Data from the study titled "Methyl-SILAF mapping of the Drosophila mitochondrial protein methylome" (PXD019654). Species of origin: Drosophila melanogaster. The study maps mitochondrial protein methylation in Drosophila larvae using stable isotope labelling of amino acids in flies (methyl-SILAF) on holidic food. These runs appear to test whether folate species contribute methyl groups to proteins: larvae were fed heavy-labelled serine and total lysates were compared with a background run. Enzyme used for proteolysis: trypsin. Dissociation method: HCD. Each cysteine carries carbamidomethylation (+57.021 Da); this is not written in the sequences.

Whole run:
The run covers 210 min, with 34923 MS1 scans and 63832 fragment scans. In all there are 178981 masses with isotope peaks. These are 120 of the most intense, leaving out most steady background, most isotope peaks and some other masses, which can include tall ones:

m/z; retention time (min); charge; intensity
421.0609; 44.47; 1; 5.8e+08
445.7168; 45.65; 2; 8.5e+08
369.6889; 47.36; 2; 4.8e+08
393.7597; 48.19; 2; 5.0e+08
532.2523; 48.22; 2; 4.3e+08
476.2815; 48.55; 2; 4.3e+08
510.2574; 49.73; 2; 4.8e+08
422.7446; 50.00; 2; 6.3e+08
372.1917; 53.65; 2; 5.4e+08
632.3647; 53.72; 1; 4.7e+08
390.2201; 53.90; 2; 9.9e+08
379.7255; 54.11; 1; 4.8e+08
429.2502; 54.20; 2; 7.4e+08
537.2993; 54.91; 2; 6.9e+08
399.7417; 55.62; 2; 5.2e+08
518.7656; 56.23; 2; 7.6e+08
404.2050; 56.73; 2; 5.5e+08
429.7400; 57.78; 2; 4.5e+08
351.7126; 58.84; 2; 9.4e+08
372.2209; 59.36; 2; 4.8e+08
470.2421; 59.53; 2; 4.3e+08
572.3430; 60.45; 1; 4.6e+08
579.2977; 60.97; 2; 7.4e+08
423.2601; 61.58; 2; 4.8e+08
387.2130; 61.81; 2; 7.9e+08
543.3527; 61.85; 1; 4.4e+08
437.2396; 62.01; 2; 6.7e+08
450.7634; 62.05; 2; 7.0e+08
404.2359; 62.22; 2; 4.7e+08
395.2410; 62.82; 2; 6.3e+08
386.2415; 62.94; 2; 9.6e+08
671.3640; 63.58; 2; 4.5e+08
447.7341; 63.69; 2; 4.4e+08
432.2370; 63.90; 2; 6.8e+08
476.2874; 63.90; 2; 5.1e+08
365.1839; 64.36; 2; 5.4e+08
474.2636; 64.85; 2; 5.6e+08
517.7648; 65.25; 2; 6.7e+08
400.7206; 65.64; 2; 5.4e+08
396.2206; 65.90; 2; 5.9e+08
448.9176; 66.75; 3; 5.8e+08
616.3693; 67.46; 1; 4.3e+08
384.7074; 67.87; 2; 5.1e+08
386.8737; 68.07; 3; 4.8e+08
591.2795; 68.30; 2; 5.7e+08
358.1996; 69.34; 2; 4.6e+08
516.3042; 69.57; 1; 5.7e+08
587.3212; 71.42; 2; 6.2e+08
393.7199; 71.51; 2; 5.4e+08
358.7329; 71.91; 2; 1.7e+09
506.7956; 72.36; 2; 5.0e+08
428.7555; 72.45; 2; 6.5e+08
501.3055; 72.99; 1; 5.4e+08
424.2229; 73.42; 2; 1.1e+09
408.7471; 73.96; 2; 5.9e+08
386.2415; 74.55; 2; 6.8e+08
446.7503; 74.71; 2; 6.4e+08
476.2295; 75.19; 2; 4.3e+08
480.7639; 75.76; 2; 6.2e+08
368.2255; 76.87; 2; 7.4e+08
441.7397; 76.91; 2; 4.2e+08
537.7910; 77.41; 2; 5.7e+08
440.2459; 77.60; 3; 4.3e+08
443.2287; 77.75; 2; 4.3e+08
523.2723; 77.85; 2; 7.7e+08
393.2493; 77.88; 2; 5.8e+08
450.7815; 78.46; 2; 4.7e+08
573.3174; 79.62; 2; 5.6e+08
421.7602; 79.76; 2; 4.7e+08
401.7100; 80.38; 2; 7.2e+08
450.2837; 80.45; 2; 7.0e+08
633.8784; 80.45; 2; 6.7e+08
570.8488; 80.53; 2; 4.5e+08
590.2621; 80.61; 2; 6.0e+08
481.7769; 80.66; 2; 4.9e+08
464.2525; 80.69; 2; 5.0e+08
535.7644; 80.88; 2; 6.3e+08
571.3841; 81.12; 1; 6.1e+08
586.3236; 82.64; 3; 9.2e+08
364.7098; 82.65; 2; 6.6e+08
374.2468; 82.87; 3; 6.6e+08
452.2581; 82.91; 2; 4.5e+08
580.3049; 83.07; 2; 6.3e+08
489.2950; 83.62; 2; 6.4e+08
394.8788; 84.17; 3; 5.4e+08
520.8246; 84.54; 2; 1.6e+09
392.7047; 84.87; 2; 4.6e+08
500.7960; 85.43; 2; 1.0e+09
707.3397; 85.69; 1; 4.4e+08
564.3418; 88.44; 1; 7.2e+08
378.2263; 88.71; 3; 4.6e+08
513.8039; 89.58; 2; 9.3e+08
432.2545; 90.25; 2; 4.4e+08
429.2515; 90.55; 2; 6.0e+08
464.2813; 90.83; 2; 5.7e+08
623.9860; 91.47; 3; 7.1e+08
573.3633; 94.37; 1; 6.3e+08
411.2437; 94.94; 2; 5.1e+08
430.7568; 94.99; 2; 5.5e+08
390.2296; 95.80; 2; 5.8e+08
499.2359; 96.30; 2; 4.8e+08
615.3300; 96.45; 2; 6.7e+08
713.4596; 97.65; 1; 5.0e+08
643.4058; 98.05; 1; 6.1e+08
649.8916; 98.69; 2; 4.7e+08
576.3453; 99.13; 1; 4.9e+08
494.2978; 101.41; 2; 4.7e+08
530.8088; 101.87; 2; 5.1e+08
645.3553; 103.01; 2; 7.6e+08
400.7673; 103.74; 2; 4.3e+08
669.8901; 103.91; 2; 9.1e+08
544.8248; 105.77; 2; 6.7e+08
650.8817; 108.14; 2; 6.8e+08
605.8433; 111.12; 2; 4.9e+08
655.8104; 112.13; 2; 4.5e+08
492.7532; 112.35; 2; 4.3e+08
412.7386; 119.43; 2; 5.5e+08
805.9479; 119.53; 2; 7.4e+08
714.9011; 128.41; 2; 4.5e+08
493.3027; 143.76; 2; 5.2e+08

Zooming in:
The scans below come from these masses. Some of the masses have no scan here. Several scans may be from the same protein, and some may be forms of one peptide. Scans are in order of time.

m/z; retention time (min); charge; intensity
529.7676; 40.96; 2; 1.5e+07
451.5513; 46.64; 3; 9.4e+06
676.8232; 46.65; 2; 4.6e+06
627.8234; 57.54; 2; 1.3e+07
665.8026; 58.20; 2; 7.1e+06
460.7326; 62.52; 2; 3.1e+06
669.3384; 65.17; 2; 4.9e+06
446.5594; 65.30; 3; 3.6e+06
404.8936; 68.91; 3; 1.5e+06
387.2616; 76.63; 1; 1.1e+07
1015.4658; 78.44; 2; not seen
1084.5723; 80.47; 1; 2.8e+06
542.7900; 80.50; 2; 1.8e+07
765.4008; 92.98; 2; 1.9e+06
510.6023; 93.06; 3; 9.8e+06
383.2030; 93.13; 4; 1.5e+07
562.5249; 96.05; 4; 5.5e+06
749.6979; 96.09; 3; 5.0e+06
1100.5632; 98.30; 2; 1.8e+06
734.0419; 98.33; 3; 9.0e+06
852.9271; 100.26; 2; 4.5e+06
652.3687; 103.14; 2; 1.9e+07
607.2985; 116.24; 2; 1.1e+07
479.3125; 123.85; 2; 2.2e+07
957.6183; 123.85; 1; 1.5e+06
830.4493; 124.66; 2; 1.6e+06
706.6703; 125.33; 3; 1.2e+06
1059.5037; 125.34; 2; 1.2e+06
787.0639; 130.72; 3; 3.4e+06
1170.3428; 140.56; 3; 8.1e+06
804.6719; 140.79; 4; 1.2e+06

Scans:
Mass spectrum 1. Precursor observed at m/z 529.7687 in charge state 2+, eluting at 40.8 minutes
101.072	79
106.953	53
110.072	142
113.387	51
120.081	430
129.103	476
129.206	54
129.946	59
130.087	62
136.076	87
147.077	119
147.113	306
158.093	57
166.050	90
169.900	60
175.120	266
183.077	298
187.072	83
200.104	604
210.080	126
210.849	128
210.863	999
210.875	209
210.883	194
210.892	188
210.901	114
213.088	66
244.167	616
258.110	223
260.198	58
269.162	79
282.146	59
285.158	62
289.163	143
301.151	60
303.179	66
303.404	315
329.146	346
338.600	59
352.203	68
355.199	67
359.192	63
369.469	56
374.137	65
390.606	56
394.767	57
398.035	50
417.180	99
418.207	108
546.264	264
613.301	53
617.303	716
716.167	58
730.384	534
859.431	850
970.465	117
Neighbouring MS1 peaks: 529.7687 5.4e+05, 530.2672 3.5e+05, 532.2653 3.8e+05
Peptide call: AQEIAQENR
Estimated probability: 99%
Lower-ranked matches: none in contention
Peak labels: y7 = 859.431; y5 = 617.303; b2 = 200.104; y6 = 730.384; b3 = 329.146; b2-17 = 183.077; y1 = 175.120; y4 = 546.264; internal QE = 258.110; y2 = 289.163; y8-17 = 970.465; y3 = 418.207; imm(Q) = 101.072; a3 = 301.151; y1-17 = 158.093

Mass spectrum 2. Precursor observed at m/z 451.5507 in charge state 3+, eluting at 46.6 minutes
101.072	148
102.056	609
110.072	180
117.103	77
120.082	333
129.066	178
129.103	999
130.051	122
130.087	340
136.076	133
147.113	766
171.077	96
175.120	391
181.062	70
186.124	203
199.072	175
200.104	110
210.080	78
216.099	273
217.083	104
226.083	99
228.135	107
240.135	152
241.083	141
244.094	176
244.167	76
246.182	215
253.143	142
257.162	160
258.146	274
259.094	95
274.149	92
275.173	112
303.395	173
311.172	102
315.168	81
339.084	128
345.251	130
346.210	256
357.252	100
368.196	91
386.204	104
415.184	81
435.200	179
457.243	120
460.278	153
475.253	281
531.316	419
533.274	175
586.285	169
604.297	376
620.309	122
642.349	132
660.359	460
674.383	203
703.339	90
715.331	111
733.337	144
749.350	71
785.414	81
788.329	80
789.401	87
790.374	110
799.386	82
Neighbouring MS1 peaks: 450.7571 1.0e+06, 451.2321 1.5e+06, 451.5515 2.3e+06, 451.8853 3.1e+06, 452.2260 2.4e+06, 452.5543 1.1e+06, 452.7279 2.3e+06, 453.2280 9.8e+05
Peptide call: AGKEFSEEEAQK
Estimated probability: 99%
Lower-ranked matches: none in contention
Peak labels: y1-18 = 129.103; y1 = 147.113; imm(E) = 102.056; y5 = 604.297; y1-17 = 130.087; imm(F) = 120.082; y4 = 475.253; y2-17 = 258.146; y3 = 346.210; b2 = 129.066; b5 = 533.274; y5-18 = 586.285; b3 = 257.162; b3-17 = 240.135; a2 = 101.072; y6 = 733.337; b6 = 620.309; y4-18 = 457.243; y2 = 275.173; y6-18 = 715.331; b4 = 386.204; b4-18 = 368.196; internal GKE = 315.168; b7 = 749.350

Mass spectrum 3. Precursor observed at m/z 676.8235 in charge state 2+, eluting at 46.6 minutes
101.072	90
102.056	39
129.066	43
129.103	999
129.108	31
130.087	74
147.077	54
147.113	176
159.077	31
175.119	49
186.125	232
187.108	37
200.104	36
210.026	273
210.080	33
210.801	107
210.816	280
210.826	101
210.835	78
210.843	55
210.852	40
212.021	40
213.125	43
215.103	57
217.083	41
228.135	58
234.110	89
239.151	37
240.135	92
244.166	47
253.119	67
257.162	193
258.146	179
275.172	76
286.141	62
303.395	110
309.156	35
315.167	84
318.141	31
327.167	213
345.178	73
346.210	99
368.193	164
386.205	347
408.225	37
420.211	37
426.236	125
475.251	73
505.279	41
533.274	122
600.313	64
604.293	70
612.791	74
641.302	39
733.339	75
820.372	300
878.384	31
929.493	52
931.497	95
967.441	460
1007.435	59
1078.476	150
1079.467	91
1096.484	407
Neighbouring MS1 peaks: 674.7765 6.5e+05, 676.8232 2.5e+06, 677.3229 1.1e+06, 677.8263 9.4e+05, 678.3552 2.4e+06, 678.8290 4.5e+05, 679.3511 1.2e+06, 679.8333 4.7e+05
The same neutral mass as scan 2, in a different charge state and at about the same time. The peaks in common include scan 2's b4, b5, y1, y2, y3, y4, y5 and y6.
Peptide call: AGKEFSEEEAQK
Estimated probability: 99%
Lower-ranked matches: none in contention
Peak labels: y1-18 = 129.103; y8 = 967.441; y9 = 1096.484; b4 = 386.205; y7 = 820.372; internal GK = 186.125; b3 = 257.162; y2-17 = 258.146; y1 = 147.113; b4-18 = 368.193; b10 = 1078.476; b5 = 533.274; y3 = 346.210; b3-17 = 240.135; y9-17 = 1079.467; a2 = 101.072; internal GKE = 315.167; y2 = 275.172; y6 = 733.339; y1-17 = 130.087; y10^2+ = 612.791; y4 = 475.251; y5 = 604.293; b9 = 1007.435; b2 = 129.066; internal SE = 217.083; a5 = 505.279; y11^2+ = 641.302; imm(E) = 102.056; b3-18 = 239.151; internal AQ = 200.104; b8 = 878.384

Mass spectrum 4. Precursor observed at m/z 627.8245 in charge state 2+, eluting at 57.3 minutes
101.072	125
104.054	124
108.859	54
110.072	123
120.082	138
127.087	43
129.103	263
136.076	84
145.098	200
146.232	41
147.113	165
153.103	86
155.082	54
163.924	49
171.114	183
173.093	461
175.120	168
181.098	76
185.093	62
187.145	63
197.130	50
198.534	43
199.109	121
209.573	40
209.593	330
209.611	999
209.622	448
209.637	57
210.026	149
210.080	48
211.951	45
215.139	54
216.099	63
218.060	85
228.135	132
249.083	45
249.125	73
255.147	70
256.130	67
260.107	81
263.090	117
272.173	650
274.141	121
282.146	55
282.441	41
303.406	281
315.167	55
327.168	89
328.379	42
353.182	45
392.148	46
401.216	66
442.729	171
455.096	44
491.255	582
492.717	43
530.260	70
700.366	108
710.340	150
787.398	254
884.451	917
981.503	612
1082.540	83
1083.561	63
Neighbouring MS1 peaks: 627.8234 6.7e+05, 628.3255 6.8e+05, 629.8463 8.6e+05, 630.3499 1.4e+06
Peptide call: TATPPSAVEEPR
Estimated probability: 99%
Lower-ranked matches: none in contention
Peak labels: y8 = 884.451; y2 = 272.173; y9 = 981.503; y9^2+ = 491.255; b2 = 173.093; y7 = 787.398; a2 = 145.098; internal AV = 171.114; y8^2+ = 442.729; y1 = 175.120; b3 = 274.141; internal TP = 199.109; y6 = 700.366; internal TP-18 = 181.098; y2-17 = 255.147; y4 = 530.260; b3-18 = 256.130; y3 = 401.216; internal PS = 185.093; internal PPS = 282.146; b2-18 = 155.082; b4-18 = 353.182

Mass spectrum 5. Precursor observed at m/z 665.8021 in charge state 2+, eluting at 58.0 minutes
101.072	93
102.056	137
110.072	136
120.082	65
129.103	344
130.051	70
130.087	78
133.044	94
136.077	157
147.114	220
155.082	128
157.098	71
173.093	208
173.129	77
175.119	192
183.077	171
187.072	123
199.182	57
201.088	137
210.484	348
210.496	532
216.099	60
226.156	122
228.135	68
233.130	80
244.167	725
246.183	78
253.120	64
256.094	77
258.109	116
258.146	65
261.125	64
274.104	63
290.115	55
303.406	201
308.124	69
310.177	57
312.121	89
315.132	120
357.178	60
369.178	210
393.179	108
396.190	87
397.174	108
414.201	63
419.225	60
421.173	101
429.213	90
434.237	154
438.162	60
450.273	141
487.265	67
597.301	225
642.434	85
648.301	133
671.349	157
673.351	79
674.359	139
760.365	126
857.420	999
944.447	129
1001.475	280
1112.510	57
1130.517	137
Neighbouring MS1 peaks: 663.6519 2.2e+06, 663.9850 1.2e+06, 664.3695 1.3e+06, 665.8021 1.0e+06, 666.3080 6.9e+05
Peptide call: EAEGSPYYSTAR
Estimated probability: 99%
Lower-ranked matches: none in contention
Peak labels: y7 = 857.420; y9 = 1001.475; y5 = 597.301; a2 = 173.093; y1 = 175.119; b2-18 = 183.077; imm(Y) = 136.077; y4 = 434.237; b2 = 201.088; y10 = 1130.517; a1 = 102.056; y8 = 944.447; y6 = 760.365; internal AEG = 258.109; y7^2+ = 429.213; b3-18 = 312.121; internal EGS-18 = 256.094; internal EGS = 274.104; y10-18 = 1112.510

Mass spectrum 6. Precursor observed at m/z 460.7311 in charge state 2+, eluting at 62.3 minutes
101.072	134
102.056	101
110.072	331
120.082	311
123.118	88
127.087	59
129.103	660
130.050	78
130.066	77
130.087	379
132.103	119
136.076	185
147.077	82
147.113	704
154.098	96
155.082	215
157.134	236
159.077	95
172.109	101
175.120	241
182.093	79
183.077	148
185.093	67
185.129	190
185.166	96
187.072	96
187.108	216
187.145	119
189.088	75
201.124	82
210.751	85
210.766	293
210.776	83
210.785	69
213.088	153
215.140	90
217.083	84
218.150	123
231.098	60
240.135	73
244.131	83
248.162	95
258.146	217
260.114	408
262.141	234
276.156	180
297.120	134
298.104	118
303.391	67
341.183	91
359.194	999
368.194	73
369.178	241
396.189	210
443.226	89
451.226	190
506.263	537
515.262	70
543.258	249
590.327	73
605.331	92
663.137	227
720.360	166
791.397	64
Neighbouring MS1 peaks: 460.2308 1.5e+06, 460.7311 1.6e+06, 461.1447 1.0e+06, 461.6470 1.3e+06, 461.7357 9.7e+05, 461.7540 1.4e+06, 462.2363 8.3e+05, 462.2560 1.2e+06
Peptide call: QADVFPDK isolated at M+1
Estimated probability: 99%
Lower-ranked matches: none in contention
Peak labels: y3 = 359.194; y1 = 147.113; y1-18 = 129.103; y4 = 506.263; y1-17 = 130.087; imm(F) = 120.082; b5-18 = 543.258; y2 = 262.141; b4-18 = 396.189; prec-18^2+ = 451.226; y6 = 720.360; internal PD = 213.088; b2-17 = 183.077; b3-18 = 297.120; a1 = 101.072; b3-17 = 298.104; a2 = 172.109; internal AD = 187.072; internal AD-28 = 159.077; y5 = 605.331; y3-18 = 341.183; y2-18 = 244.131; b2-18 = 182.093; internal PD-28 = 185.093; y7 = 791.397

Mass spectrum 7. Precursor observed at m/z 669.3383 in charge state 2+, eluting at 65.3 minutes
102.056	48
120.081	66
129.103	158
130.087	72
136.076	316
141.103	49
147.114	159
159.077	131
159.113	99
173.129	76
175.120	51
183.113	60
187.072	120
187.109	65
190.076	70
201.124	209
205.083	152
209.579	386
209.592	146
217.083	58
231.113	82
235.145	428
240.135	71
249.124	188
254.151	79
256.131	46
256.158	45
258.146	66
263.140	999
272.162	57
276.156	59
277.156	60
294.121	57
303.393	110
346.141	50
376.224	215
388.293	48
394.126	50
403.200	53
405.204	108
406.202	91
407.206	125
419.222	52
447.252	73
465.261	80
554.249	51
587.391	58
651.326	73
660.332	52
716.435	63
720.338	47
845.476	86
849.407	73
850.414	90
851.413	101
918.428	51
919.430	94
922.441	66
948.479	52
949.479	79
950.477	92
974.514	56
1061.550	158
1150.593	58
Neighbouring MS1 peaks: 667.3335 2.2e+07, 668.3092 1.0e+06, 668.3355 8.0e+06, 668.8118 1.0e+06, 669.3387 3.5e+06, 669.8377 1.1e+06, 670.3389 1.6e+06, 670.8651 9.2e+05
Peptide call: EFSEEEAQKLK
Estimated probability: 99%
Lower-ranked matches: none in contention
Peak labels: a2 = 249.124; y1 = 147.114; y1-18 = 129.103; y9 = 1061.550; y7 = 845.476; y1-17 = 130.087; imm(F) = 120.081; y6 = 716.435; y5 = 587.391; y8 = 974.514; prec-18^2+ = 660.332; b3-18 = 346.141; a1 = 102.056; y3 = 388.293

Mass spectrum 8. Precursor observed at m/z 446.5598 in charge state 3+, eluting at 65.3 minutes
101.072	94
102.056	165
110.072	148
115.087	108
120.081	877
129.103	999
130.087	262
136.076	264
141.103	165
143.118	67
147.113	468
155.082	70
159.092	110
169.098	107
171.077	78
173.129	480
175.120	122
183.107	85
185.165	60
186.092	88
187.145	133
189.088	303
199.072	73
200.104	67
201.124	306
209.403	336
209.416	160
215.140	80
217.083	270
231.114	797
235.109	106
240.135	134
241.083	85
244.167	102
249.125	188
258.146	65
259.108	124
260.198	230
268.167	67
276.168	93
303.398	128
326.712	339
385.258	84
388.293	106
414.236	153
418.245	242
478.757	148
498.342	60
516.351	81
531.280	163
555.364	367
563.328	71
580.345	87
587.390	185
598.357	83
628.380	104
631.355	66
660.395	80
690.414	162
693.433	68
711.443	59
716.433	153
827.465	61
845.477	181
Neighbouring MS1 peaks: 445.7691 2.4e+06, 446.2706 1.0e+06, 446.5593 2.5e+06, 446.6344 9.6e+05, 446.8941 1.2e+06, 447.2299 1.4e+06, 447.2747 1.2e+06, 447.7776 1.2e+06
Same neutral mass as scan 7, at another charge and at about the same time. Shared peaks include scan 7's y1, y3, y5, y6 and y7.
Peptide call: EFSEEEAQKLK
Estimated probability: 99%
Lower-ranked matches: none in contention
Peak labels: y1-18 = 129.103; imm(F) = 120.081; y1 = 147.113; y1-17 = 130.087; y2 = 260.198; a2 = 249.125; y5 = 587.390; y7 = 845.477; a1 = 102.056; y9^2+ = 531.280; y7-18^2+ = 414.236; y6 = 716.433; y8-18^2+ = 478.757; b2-18 = 259.108; y3 = 388.293; imm(Q) = 101.072; y4 = 516.351; y7-18 = 827.465; y4-18 = 498.342

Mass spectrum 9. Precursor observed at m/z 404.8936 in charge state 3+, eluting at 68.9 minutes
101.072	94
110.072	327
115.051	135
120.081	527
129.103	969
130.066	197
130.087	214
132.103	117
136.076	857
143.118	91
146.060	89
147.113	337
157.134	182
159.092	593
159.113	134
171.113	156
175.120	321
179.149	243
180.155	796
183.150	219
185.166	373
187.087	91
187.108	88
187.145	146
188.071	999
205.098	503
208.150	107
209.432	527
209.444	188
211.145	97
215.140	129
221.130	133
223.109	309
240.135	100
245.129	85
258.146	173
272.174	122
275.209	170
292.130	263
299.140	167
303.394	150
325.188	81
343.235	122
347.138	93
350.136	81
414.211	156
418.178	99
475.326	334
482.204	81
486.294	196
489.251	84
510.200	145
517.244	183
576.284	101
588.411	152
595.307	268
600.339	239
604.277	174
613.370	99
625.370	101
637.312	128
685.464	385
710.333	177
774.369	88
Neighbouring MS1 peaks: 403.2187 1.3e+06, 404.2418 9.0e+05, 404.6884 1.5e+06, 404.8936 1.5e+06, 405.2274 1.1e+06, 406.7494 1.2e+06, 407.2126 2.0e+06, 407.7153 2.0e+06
Peptide call: GGSYYPITVKK
Estimated probability: 99%
Lower-ranked matches: none in contention
Peak labels: y1-18 = 129.103; imm(Y) = 136.076; y6 = 685.464; y1 = 147.113; y4 = 475.326; y1-17 = 130.087; y2 = 275.209; y5 = 588.411; b5-18 = 510.200; b2 = 115.051; y6^2+ = 343.235; b4-18 = 347.138

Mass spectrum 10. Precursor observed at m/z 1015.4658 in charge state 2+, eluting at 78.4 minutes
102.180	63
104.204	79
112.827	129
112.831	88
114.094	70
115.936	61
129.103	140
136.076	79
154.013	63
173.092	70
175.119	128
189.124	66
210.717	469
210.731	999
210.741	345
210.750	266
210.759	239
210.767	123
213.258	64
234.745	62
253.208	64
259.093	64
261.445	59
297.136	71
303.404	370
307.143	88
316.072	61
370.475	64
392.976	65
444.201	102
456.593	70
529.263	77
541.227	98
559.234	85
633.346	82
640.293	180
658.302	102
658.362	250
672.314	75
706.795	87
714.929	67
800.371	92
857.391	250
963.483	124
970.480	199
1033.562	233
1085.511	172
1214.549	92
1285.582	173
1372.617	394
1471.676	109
Peptide call: AATGEEVSAEDLGGADLHCK
Estimated probability: 99%
Lower-ranked matches: none in contention
Peak labels: y13 = 1372.617; y8 = 857.391; y9 = 970.480; b7-18 = 640.293; y12 = 1285.582; y10 = 1085.511; y1-18 = 129.103; y14 = 1471.676; y3 = 444.201; b7 = 658.302; b6-18 = 541.227; y7 = 800.371; y11 = 1214.549; y2 = 307.143; b6 = 559.234; y5 = 672.314

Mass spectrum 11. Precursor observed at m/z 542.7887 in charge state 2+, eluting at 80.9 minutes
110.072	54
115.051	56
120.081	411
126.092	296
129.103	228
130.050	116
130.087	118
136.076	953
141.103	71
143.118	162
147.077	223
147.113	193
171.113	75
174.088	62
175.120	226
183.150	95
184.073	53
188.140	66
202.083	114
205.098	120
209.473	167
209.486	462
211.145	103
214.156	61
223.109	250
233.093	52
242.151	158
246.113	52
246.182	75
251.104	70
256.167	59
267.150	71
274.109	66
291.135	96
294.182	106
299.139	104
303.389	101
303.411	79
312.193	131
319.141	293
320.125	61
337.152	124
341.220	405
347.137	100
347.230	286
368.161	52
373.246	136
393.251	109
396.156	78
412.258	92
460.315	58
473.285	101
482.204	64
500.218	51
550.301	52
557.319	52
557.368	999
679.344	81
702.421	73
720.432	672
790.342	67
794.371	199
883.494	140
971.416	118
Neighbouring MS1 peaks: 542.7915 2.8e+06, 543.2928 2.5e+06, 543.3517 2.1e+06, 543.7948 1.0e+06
Against scan 9, the neutral mass is about 128.10 Da lighter. Recurring here: that scan's b2 and y1. Shifted by that mass: scan 9's y4 to 347.230 (y3 here), y5 to 460.315 (y4 here), y6 to 557.368 (y5 here).
Peptide call: GGSYYPITVK
Estimated probability: 99%
Lower-ranked matches: none in contention
Peak labels: y5 = 557.368; imm(Y) = 136.076; y6 = 720.432; y3 = 347.230; y1-18 = 129.103; y1 = 147.113; y7 = 883.494; internal PIT = 312.193; y1-17 = 130.087; b3 = 202.083; internal PIT-18 = 294.182; b4-18 = 347.137; y2 = 246.182; y6-18 = 702.421; a3 = 174.088; y4 = 460.315; b2 = 115.051; b3-18 = 184.073

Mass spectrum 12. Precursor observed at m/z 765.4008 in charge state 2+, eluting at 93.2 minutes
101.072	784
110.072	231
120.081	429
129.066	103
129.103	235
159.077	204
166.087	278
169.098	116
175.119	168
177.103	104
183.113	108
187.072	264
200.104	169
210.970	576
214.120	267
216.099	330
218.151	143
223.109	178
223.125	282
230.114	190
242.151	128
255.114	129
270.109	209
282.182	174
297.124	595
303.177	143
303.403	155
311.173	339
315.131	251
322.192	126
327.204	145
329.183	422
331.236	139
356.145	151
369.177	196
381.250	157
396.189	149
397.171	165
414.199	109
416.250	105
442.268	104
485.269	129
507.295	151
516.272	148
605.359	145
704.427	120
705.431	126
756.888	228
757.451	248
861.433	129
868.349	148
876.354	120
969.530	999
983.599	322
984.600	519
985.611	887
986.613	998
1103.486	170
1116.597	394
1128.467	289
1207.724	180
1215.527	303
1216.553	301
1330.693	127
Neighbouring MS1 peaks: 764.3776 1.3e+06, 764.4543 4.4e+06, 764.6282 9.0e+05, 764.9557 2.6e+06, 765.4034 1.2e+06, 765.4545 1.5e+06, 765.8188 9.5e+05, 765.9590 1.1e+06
Peptide call: QADVFPDKLHFGR
Estimated probability: 99%
Lower-ranked matches: none in contention
Peak labels: y8 = 969.530; a1 = 101.072; b3-18 = 297.124; imm(F) = 120.081; y9 = 1116.597; b3 = 315.131; y6 = 757.451; imm(H) = 110.072; prec-17^2+ = 756.888; b2 = 200.104; y1 = 175.119; b4-17 = 397.171; b4-18 = 396.189; y4 = 516.272; y8^2+ = 485.269; y11 = 1330.693; b4 = 414.199

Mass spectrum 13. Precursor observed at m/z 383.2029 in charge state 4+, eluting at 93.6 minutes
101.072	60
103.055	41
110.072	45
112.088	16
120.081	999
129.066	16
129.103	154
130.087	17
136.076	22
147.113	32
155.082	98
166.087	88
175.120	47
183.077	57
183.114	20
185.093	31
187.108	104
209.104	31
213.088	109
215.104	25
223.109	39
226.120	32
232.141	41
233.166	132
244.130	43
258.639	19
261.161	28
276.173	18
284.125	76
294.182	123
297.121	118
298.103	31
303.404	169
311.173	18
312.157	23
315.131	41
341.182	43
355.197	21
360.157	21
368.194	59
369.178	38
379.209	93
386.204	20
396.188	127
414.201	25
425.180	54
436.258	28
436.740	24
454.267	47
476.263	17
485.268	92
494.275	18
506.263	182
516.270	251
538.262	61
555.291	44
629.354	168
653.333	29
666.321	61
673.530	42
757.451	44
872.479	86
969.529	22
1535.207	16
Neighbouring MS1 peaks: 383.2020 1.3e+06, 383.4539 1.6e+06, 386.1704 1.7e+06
The same neutral mass as scan 12, at another charge and at about the same time. The peaks in common include scan 12's b3, b4, y1, y4, y6, y8 and y8^2+.
Peptide call: QADVFPDKLHFGR
Estimated probability: 99%
Lower-ranked matches: none in contention
Peak labels: imm(F) = 120.081; y4 = 516.270; y5 = 629.354; b4-18 = 396.188; b3-18 = 297.121; internal PD = 213.088; internal DV-28 = 187.108; y3 = 379.209; y8^2+ = 485.268; y7 = 872.479; a1 = 101.072; b2-17 = 183.077; internal PDKL = 454.267; y1 = 175.120; imm(H) = 110.072; y6 = 757.451; internal PDK = 341.182; internal DK = 244.130; b3 = 315.131; y2 = 232.141; b3-17 = 298.103; internal PD-28 = 185.093; b4 = 414.201; internal DV = 215.104; y7^2+ = 436.740; y8 = 969.529; internal FPD = 360.157; a4 = 386.204; y4^2+ = 258.639; internal DKLH = 494.275; y8-18^2+ = 476.263; imm(R-17) = 112.088

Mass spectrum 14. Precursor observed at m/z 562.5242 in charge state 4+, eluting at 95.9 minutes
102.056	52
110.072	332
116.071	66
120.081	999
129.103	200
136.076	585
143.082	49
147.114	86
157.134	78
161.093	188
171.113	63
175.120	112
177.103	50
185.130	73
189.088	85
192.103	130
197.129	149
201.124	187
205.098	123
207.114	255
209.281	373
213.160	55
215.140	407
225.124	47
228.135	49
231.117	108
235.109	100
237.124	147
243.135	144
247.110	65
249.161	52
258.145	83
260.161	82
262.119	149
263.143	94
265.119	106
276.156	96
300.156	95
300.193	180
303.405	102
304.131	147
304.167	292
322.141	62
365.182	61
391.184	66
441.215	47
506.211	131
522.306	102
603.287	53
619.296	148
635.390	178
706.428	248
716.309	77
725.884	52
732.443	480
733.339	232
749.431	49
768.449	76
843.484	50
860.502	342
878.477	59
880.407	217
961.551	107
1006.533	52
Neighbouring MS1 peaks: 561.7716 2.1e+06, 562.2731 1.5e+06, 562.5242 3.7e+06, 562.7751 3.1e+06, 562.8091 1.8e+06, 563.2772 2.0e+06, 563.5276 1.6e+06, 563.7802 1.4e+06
Peptide call: TSGVTDHYALDDEHALYLAR
Estimated probability: 90%
Lower-ranked matches: none in contention
Peak labels: imm(Y) = 136.076; imm(H) = 110.072; y6 = 706.428; a2 = 161.093; y5 = 635.390; y1 = 175.120; y4 = 522.306; b2 = 189.088; imm(E) = 102.056; y7 = 843.484

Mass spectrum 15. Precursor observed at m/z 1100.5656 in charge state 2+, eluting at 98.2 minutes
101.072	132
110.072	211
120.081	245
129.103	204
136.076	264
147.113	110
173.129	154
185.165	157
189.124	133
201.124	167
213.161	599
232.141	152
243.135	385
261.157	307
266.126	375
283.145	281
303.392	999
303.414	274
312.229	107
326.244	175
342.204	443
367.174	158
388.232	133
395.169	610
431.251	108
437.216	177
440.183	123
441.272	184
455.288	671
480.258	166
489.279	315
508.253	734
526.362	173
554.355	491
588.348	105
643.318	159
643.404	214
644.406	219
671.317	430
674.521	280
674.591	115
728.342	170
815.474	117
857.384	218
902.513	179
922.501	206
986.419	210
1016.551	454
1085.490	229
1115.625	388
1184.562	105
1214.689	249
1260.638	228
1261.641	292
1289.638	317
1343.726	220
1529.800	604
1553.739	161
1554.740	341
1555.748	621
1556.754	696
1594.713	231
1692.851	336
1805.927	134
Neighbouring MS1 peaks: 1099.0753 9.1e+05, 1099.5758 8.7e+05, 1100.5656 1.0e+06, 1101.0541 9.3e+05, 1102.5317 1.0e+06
Peptide call: AGHELYGEEVVNSGGIVTGVGR
Estimated probability: 90%
Lower-ranked matches: none in contention
Peak labels: b5 = 508.253; b4 = 395.169; y16 = 1529.800; y11 = 1016.551; b6 = 671.317; y12 = 1115.625; b3 = 266.126; y17 = 1692.851; y5 = 489.279; imm(Y) = 136.076; y13 = 1214.689; b10 = 1085.490; y14 = 1343.726; b8 = 857.384; imm(H) = 110.072; b9 = 986.419; y10 = 902.513; internal GHEL = 437.216; b7 = 728.342; a5 = 480.258; a6 = 643.318; a4 = 367.174; y2 = 232.141; y18 = 1805.927; y4 = 388.232; a2 = 101.072; y9 = 815.474; b11 = 1184.562; y6 = 588.348

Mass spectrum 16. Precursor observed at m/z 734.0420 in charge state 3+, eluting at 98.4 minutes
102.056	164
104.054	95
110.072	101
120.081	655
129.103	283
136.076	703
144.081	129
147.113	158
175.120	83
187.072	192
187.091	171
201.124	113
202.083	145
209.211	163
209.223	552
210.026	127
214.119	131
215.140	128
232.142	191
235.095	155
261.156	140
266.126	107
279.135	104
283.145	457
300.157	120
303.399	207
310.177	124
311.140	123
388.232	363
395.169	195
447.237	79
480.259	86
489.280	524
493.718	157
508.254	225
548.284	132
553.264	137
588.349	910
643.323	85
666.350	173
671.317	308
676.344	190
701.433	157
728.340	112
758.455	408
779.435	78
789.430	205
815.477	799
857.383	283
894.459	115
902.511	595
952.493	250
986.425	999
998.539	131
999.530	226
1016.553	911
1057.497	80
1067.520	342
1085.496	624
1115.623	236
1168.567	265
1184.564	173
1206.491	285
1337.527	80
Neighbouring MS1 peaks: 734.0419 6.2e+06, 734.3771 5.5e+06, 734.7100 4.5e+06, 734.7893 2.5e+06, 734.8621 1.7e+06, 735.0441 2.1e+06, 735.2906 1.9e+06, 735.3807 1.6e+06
Same neutral mass as scan 15, at another charge and at about the same time. The peaks in common include scan 15's y2, y4, y5, y6, y9, y10, y11 and y12.
Peptide call: AGHELYGEEVVNSGGIVTGVGR
Estimated probability: 99%
Lower-ranked matches: none in contention
Peak labels: b9 = 986.425; y11 = 1016.553; y6 = 588.349; y9 = 815.477; imm(Y) = 136.076; b10 = 1085.496; y10 = 902.511; y5 = 489.280; y8 = 758.455; y4 = 388.232; b6 = 671.317; b8 = 857.383; y12 = 1115.623; y11-17 = 999.530; b5 = 508.254; b4 = 395.169; internal GE = 187.072; y2 = 232.142; b11 = 1184.564; imm(E) = 102.056; y7 = 701.433; b9^2+ = 493.718; internal NS = 202.083; y11-18 = 998.539; internal VN = 214.119; internal VT = 201.124; b7 = 728.340; b3 = 266.126; imm(H) = 110.072; a5 = 480.259; a6 = 643.323; y1 = 175.120; a10 = 1057.497

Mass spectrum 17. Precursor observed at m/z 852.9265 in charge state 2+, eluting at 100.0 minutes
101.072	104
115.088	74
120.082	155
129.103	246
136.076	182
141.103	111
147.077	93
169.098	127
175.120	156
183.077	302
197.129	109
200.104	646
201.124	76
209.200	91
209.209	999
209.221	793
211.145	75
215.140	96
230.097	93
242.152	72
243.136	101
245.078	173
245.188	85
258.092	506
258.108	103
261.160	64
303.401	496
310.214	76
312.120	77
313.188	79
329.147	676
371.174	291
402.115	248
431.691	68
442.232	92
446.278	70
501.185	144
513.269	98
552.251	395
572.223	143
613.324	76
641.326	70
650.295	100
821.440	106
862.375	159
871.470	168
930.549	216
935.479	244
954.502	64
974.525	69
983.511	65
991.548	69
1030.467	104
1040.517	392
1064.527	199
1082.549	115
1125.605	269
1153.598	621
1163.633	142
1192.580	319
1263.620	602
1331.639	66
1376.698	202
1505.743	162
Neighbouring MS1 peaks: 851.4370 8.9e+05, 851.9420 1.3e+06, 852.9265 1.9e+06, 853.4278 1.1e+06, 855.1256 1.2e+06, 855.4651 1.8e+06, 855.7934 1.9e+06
Compared with scan 1, this peptide measures about 646.32 Da heavier. Recurring here: that scan's b2 and b3. Moved by the same mass: scan 1's y1 to 821.440 (y6 here), y2 to 935.479 (y7 here), y3 to 1064.527 (y8 here), y4 to 1192.580 (y9 here), y5 to 1263.620 (y10 here).
Peptide call: AQEIAQENRLPCIY
Estimated probability: 99%
Lower-ranked matches: none in contention
Peak labels: b3 = 329.147; b2 = 200.104; b10 = 1153.598; y10 = 1263.620; internal PC = 258.092; y4 = 552.251; b9 = 1040.517; y9 = 1192.580; b2-17 = 183.077; internal LPC = 371.174; a10 = 1125.605; y7 = 935.479; y11 = 1376.698; y8 = 1064.527; imm(Y) = 136.076; y12 = 1505.743; y6 = 821.440; imm(Q) = 101.072; internal QE = 258.108; internal EI = 243.136; b5 = 513.269; internal EI-28 = 215.140; internal PC-28 = 230.097; b4 = 442.232; internal IAQ = 313.188; b3-17 = 312.120; internal LP = 211.145; b6 = 641.326

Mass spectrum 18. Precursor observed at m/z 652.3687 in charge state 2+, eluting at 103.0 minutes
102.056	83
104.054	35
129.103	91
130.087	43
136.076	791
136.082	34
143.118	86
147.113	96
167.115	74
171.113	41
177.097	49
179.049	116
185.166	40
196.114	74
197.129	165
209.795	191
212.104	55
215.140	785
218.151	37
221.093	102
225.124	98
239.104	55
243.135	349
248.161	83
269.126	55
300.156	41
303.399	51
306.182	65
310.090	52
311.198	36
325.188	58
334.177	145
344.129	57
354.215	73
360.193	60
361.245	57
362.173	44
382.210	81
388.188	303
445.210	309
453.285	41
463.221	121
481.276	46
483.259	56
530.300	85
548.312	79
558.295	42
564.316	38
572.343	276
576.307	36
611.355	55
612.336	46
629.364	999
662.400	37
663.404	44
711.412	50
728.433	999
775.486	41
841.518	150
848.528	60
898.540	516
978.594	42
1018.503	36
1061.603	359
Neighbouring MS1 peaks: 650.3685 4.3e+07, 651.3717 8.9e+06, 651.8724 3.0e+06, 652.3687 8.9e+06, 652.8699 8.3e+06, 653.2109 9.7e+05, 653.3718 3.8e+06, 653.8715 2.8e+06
Peptide call: ELYGIVGPNLTK
Estimated probability: 99%
Lower-ranked matches: none in contention
Peak labels: y6 = 629.364; y7 = 728.433; imm(Y) = 136.076; a2 = 215.140; y9 = 898.540; y10 = 1061.603; b2 = 243.135; b4-18 = 445.210; b3-18 = 388.188; y5 = 572.343; y8 = 841.518; internal LYG = 334.177; b4 = 463.221; internal YG = 221.093; b2-18 = 225.124; y1 = 147.113; y1-18 = 129.103; internal GI-28 = 143.118; y2 = 248.161; a1 = 102.056; internal GPNL = 382.210; a5 = 548.312; y6-18^2+ = 306.182; internal PNL = 325.188; y3 = 361.245; y6-18 = 611.355; internal GPN = 269.126; internal PN = 212.104; y7-17 = 711.412; y6-17 = 612.336; y1-17 = 130.087; b5-18 = 558.295; internal GI = 171.113; b5 = 576.307

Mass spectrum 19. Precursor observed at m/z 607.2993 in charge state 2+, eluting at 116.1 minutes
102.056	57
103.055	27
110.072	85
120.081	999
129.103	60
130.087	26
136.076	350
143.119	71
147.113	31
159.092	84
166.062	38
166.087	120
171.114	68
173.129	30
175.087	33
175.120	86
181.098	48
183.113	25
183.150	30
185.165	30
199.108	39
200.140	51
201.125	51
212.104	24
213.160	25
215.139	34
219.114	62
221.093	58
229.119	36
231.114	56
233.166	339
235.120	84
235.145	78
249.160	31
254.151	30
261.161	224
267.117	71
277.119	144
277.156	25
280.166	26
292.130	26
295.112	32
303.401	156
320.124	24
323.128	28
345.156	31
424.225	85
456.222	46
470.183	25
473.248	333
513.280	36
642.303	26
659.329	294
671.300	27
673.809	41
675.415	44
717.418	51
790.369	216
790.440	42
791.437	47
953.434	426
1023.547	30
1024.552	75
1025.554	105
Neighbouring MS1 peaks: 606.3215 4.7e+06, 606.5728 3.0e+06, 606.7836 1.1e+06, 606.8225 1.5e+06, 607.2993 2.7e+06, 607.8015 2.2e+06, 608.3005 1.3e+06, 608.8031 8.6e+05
Peptide call: FLYMWPNSR
Estimated probability: 99%
Lower-ranked matches: none in contention
Peak labels: imm(F) = 120.081; y7 = 953.434; imm(Y) = 136.076; a2 = 233.166; y4 = 473.248; y5 = 659.329; b2 = 261.161; y6 = 790.369; y1 = 175.120; b3 = 424.225; imm(W) = 159.092; internal YM-28 = 267.117; y4-17 = 456.222; internal YM = 295.112; internal LY-28 = 249.160; y5-17 = 642.303; internal LY = 277.156; internal PN = 212.104

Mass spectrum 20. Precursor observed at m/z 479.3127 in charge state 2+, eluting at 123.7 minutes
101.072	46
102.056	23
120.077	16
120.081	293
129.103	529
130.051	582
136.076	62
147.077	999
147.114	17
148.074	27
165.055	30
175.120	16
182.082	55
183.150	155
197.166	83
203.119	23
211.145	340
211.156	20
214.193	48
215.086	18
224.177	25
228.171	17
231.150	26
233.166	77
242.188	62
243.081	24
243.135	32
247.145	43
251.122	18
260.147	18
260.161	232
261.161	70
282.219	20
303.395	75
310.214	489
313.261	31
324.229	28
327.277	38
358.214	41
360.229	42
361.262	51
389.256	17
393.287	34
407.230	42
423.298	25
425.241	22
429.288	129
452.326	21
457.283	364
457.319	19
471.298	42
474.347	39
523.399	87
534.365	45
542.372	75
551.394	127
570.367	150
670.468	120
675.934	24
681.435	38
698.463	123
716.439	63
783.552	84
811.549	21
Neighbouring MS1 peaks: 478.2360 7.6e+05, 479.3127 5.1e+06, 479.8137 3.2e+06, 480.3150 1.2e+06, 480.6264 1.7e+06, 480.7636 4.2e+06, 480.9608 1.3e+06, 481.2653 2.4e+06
Peptide call: KIPLVFLQ
Estimated probability: 98%
Lower-ranked matches: none in contention
Peak labels: y1 = 147.077; y1-17 = 130.051; internal PLV = 310.214; internal PLVF = 457.283; internal IP = 211.145; imm(F) = 120.081; y2 = 260.161; internal IP-28 = 183.150; internal PLVFL = 570.367; b5 = 551.394; b6 = 698.463; a6 = 670.468; a5 = 523.399; a7 = 783.552; internal FL-28 = 233.166; internal FL = 261.161; y6 = 716.439; b2 = 242.188; a2 = 214.193; imm(Q) = 101.072; b5-17 = 534.365; internal VF = 247.145; internal LVF = 360.229; y3 = 407.230; b6-17 = 681.435; y2-17 = 243.135; internal IPL = 324.229; b2-18 = 224.177; internal IPLV = 423.298; b7 = 811.549; b4 = 452.326

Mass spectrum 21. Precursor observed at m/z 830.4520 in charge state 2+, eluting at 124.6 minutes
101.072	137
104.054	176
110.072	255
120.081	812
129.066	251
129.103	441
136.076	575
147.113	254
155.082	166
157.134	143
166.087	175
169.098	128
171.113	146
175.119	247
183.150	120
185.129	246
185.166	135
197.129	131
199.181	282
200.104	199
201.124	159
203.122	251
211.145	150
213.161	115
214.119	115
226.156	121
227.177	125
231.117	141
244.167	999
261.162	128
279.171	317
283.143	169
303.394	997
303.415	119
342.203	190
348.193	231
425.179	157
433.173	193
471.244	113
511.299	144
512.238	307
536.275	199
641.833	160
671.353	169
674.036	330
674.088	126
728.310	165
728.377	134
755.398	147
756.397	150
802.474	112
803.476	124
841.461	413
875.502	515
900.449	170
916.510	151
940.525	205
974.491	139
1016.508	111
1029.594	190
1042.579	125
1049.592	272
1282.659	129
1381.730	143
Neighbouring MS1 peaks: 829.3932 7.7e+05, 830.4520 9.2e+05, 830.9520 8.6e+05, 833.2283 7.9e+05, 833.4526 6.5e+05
Peptide call: LYGHTVGIVGNNGVLF
Estimated probability: 99%
Lower-ranked matches: none in contention
Peak labels: imm(F) = 120.081; imm(Y) = 136.076; b8 = 841.461; y2 = 279.171; imm(H) = 110.072; b9 = 940.525; y1 = 166.087; b6 = 671.353; b13^2+ = 641.833; b14 = 1381.730; b7 = 728.377; b13 = 1282.659; y2-18 = 261.162

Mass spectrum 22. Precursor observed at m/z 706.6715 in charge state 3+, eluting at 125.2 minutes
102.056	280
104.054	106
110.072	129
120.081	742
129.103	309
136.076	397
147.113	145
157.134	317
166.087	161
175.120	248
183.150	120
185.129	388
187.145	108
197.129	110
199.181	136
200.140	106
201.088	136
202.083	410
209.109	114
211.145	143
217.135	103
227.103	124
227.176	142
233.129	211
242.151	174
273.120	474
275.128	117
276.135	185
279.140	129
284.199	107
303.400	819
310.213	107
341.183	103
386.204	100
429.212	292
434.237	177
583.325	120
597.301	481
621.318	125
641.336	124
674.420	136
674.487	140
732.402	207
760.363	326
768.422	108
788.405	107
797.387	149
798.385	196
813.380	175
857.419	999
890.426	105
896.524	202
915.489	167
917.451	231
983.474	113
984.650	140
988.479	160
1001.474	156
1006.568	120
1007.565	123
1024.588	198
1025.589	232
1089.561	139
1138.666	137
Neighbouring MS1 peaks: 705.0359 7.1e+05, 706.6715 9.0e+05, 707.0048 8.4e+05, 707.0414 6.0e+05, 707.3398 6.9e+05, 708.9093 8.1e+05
Relative to scan 5, the neutral mass is about 787.40 Da heavier. Recurring here: scan 5's y1, y4, y5, y6, y7, y7^2+ and y9. Moved by the same mass: that scan's b2 to 988.479 (b9 here).
Peptide call: APIVEMFEAEGSPYYSTAR
Estimated probability: 98%
Lower-ranked matches: none in contention
Peak labels: y7 = 857.419; imm(F) = 120.081; y5 = 597.301; imm(Y) = 136.076; y6 = 760.363; y7^2+ = 429.212; imm(E) = 102.056; y1 = 175.120; b8 = 917.451; y4 = 434.237; b9 = 988.479; y9 = 1001.474; b6 = 641.336; y4-17^2+ = 209.109; internal PIV = 310.213; b7 = 788.405; imm(M) = 104.054

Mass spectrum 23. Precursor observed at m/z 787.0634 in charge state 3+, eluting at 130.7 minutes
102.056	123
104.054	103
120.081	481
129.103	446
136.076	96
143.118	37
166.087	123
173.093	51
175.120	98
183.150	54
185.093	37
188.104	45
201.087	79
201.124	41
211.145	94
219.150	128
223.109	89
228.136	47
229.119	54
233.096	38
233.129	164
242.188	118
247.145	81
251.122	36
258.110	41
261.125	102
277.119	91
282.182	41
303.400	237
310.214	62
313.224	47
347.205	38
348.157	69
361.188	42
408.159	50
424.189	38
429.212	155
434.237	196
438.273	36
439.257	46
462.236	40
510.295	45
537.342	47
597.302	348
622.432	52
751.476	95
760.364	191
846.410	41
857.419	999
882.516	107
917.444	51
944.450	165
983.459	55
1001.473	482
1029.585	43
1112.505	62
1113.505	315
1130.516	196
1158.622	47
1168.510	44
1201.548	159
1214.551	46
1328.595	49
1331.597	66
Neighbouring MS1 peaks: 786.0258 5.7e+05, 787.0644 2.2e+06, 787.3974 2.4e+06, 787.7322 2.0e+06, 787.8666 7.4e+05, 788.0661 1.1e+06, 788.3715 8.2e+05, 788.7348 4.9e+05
Against scan 22, the neutral mass is about 241.18 Da heavier. The peaks in common include that scan's y1, y4, y5, y6, y7, y7^2+ and y9. Moved by the same mass: that scan's b6 to 882.516 (b8 here), b7 to 1029.585 (b9 here), b8 to 1158.622 (b10 here).
Peptide call: LKAPIVEMFEAEGSPYYSTAR
Estimated probability: 99%
Lower-ranked matches: none in contention
Peak labels: y7 = 857.419; y9 = 1001.473; imm(F) = 120.081; y5 = 597.302; y4 = 434.237; y10 = 1130.516; y6 = 760.364; y8 = 944.450; internal PY-28 = 233.129; y11 = 1201.548; y7^2+ = 429.212; imm(E) = 102.056; b2 = 242.188; b8 = 882.516; imm(M) = 104.054; internal PY = 261.125; y1 = 175.120; imm(Y) = 136.076; b7 = 751.476; internal PI = 211.145; internal FE = 277.119; internal EA = 201.087; internal FEA = 348.157; internal PIV = 310.214; y10-18 = 1112.505; y9-18 = 983.459; internal VE = 229.119; internal PI-28 = 183.150; b6 = 622.432; internal TA = 173.093; internal EMF = 408.159; b10 = 1158.622; b3 = 313.224; internal PIVE = 439.257; b9 = 1029.585; internal API = 282.182; internal VE-28 = 201.124; internal AEG = 258.110; y3 = 347.205; internal PYY = 424.189; internal SP = 185.093

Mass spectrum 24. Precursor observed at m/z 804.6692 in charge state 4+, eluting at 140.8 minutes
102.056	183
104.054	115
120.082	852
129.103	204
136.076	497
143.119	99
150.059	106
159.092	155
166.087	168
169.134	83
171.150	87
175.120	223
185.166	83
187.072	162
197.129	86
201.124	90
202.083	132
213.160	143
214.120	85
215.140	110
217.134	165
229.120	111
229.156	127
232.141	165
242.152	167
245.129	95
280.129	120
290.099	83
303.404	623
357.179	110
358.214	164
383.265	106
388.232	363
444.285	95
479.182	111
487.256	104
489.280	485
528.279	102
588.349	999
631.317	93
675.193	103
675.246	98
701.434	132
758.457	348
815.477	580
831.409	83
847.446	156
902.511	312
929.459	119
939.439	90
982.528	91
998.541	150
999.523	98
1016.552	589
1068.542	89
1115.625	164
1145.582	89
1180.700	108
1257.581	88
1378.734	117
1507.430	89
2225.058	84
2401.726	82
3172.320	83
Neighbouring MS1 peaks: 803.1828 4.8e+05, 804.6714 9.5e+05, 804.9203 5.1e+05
Peptide call: GSPFLELSALAGHELYGEEVVNSGGIVTGVGR isolated at M+1
Estimated probability: 90%
Lower-ranked matches: none in contention
Peak labels: y6 = 588.349; imm(F) = 120.082; y11 = 1016.552; y9 = 815.477; imm(Y) = 136.076; y5 = 489.280; y4 = 388.232; y8 = 758.457; y10 = 902.511; y1 = 175.120; imm(E) = 102.056; internal LAG = 242.152; internal PF-28 = 217.134; y2 = 232.141; internal PFL = 358.214; y12 = 1115.625; internal GE = 187.072; y11-18 = 998.541; internal IV = 213.160; y7 = 701.434; internal NS = 202.083; internal YGEE = 479.182; internal EV = 229.120; internal PFLE = 487.256; y11-17 = 999.523; internal PF = 245.129; b6 = 631.317; internal LS = 201.124; a3 = 214.120; internal IV-28 = 185.166

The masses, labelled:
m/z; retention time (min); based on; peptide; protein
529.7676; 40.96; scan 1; AQEIAQENR; Mccc2
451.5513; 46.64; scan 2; AGKEFSEEEAQK; Mccc2
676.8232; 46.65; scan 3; AGKEFSEEEAQK; Mccc2
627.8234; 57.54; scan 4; TATPPSAVEEPR; Mccc2
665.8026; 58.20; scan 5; EAEGSPYYSTAR; Mccc2
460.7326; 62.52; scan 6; QADVFPDK isolated at M+1; Mccc2
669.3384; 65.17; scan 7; EFSEEEAQKLK; Mccc2
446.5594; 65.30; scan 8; EFSEEEAQKLK; Mccc2
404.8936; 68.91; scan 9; GGSYYPITVKK; Mccc2
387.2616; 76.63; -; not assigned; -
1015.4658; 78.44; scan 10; AATGEEVSAEDLGGADLHCK; Mccc2
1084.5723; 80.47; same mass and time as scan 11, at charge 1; GGSYYPITVK; Mccc2
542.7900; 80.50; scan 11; GGSYYPITVK; Mccc2
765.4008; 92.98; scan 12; QADVFPDKLHFGR; Mccc2
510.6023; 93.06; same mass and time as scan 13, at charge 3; QADVFPDKLHFGR; Mccc2
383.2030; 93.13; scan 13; QADVFPDKLHFGR; Mccc2
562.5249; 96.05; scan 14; TSGVTDHYALDDEHALYLAR; Mccc2
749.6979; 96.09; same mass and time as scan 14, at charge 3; TSGVTDHYALDDEHALYLAR; Mccc2
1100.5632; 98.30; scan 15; AGHELYGEEVVNSGGIVTGVGR; Mccc2
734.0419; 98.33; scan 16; AGHELYGEEVVNSGGIVTGVGR; Mccc2
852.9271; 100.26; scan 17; AQEIAQENRLPCIY; Mccc2
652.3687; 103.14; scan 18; ELYGIVGPNLTK; Mccc2
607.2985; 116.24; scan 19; FLYMWPNSR; Mccc2
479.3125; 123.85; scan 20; KIPLVFLQ; Mccc2
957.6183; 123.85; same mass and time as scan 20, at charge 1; KIPLVFLQ; Mccc2
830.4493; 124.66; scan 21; LYGHTVGIVGNNGVLF; Mccc2
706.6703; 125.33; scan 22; APIVEMFEAEGSPYYSTAR; Mccc2
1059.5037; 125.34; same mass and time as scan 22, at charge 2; APIVEMFEAEGSPYYSTAR; Mccc2
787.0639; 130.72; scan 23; LKAPIVEMFEAEGSPYYSTAR; Mccc2
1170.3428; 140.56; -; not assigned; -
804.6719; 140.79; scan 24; GSPFLELSALAGHELYGEEVVNSGGIVTGVGR isolated at M+1; Mccc2

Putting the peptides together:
- Scans 1, 2, 3, 4, 5, 6, 7, 8, 9, 10, 11, 12, 13, 14, 15, 16, 17, 18, 19, 20, 21, 22, 23 and 24: 20 peptides of Probable methylcrotonoyl-CoA carboxylase beta chain, mitochondrial (Mccc2, Q9V9A7). These scans cover residues 93-124, 141-151, 155-168, 180-192, 248-287, 315-326, 331-342, 377-392, 410-417, 476-484 and 508-540 of its 578 residues.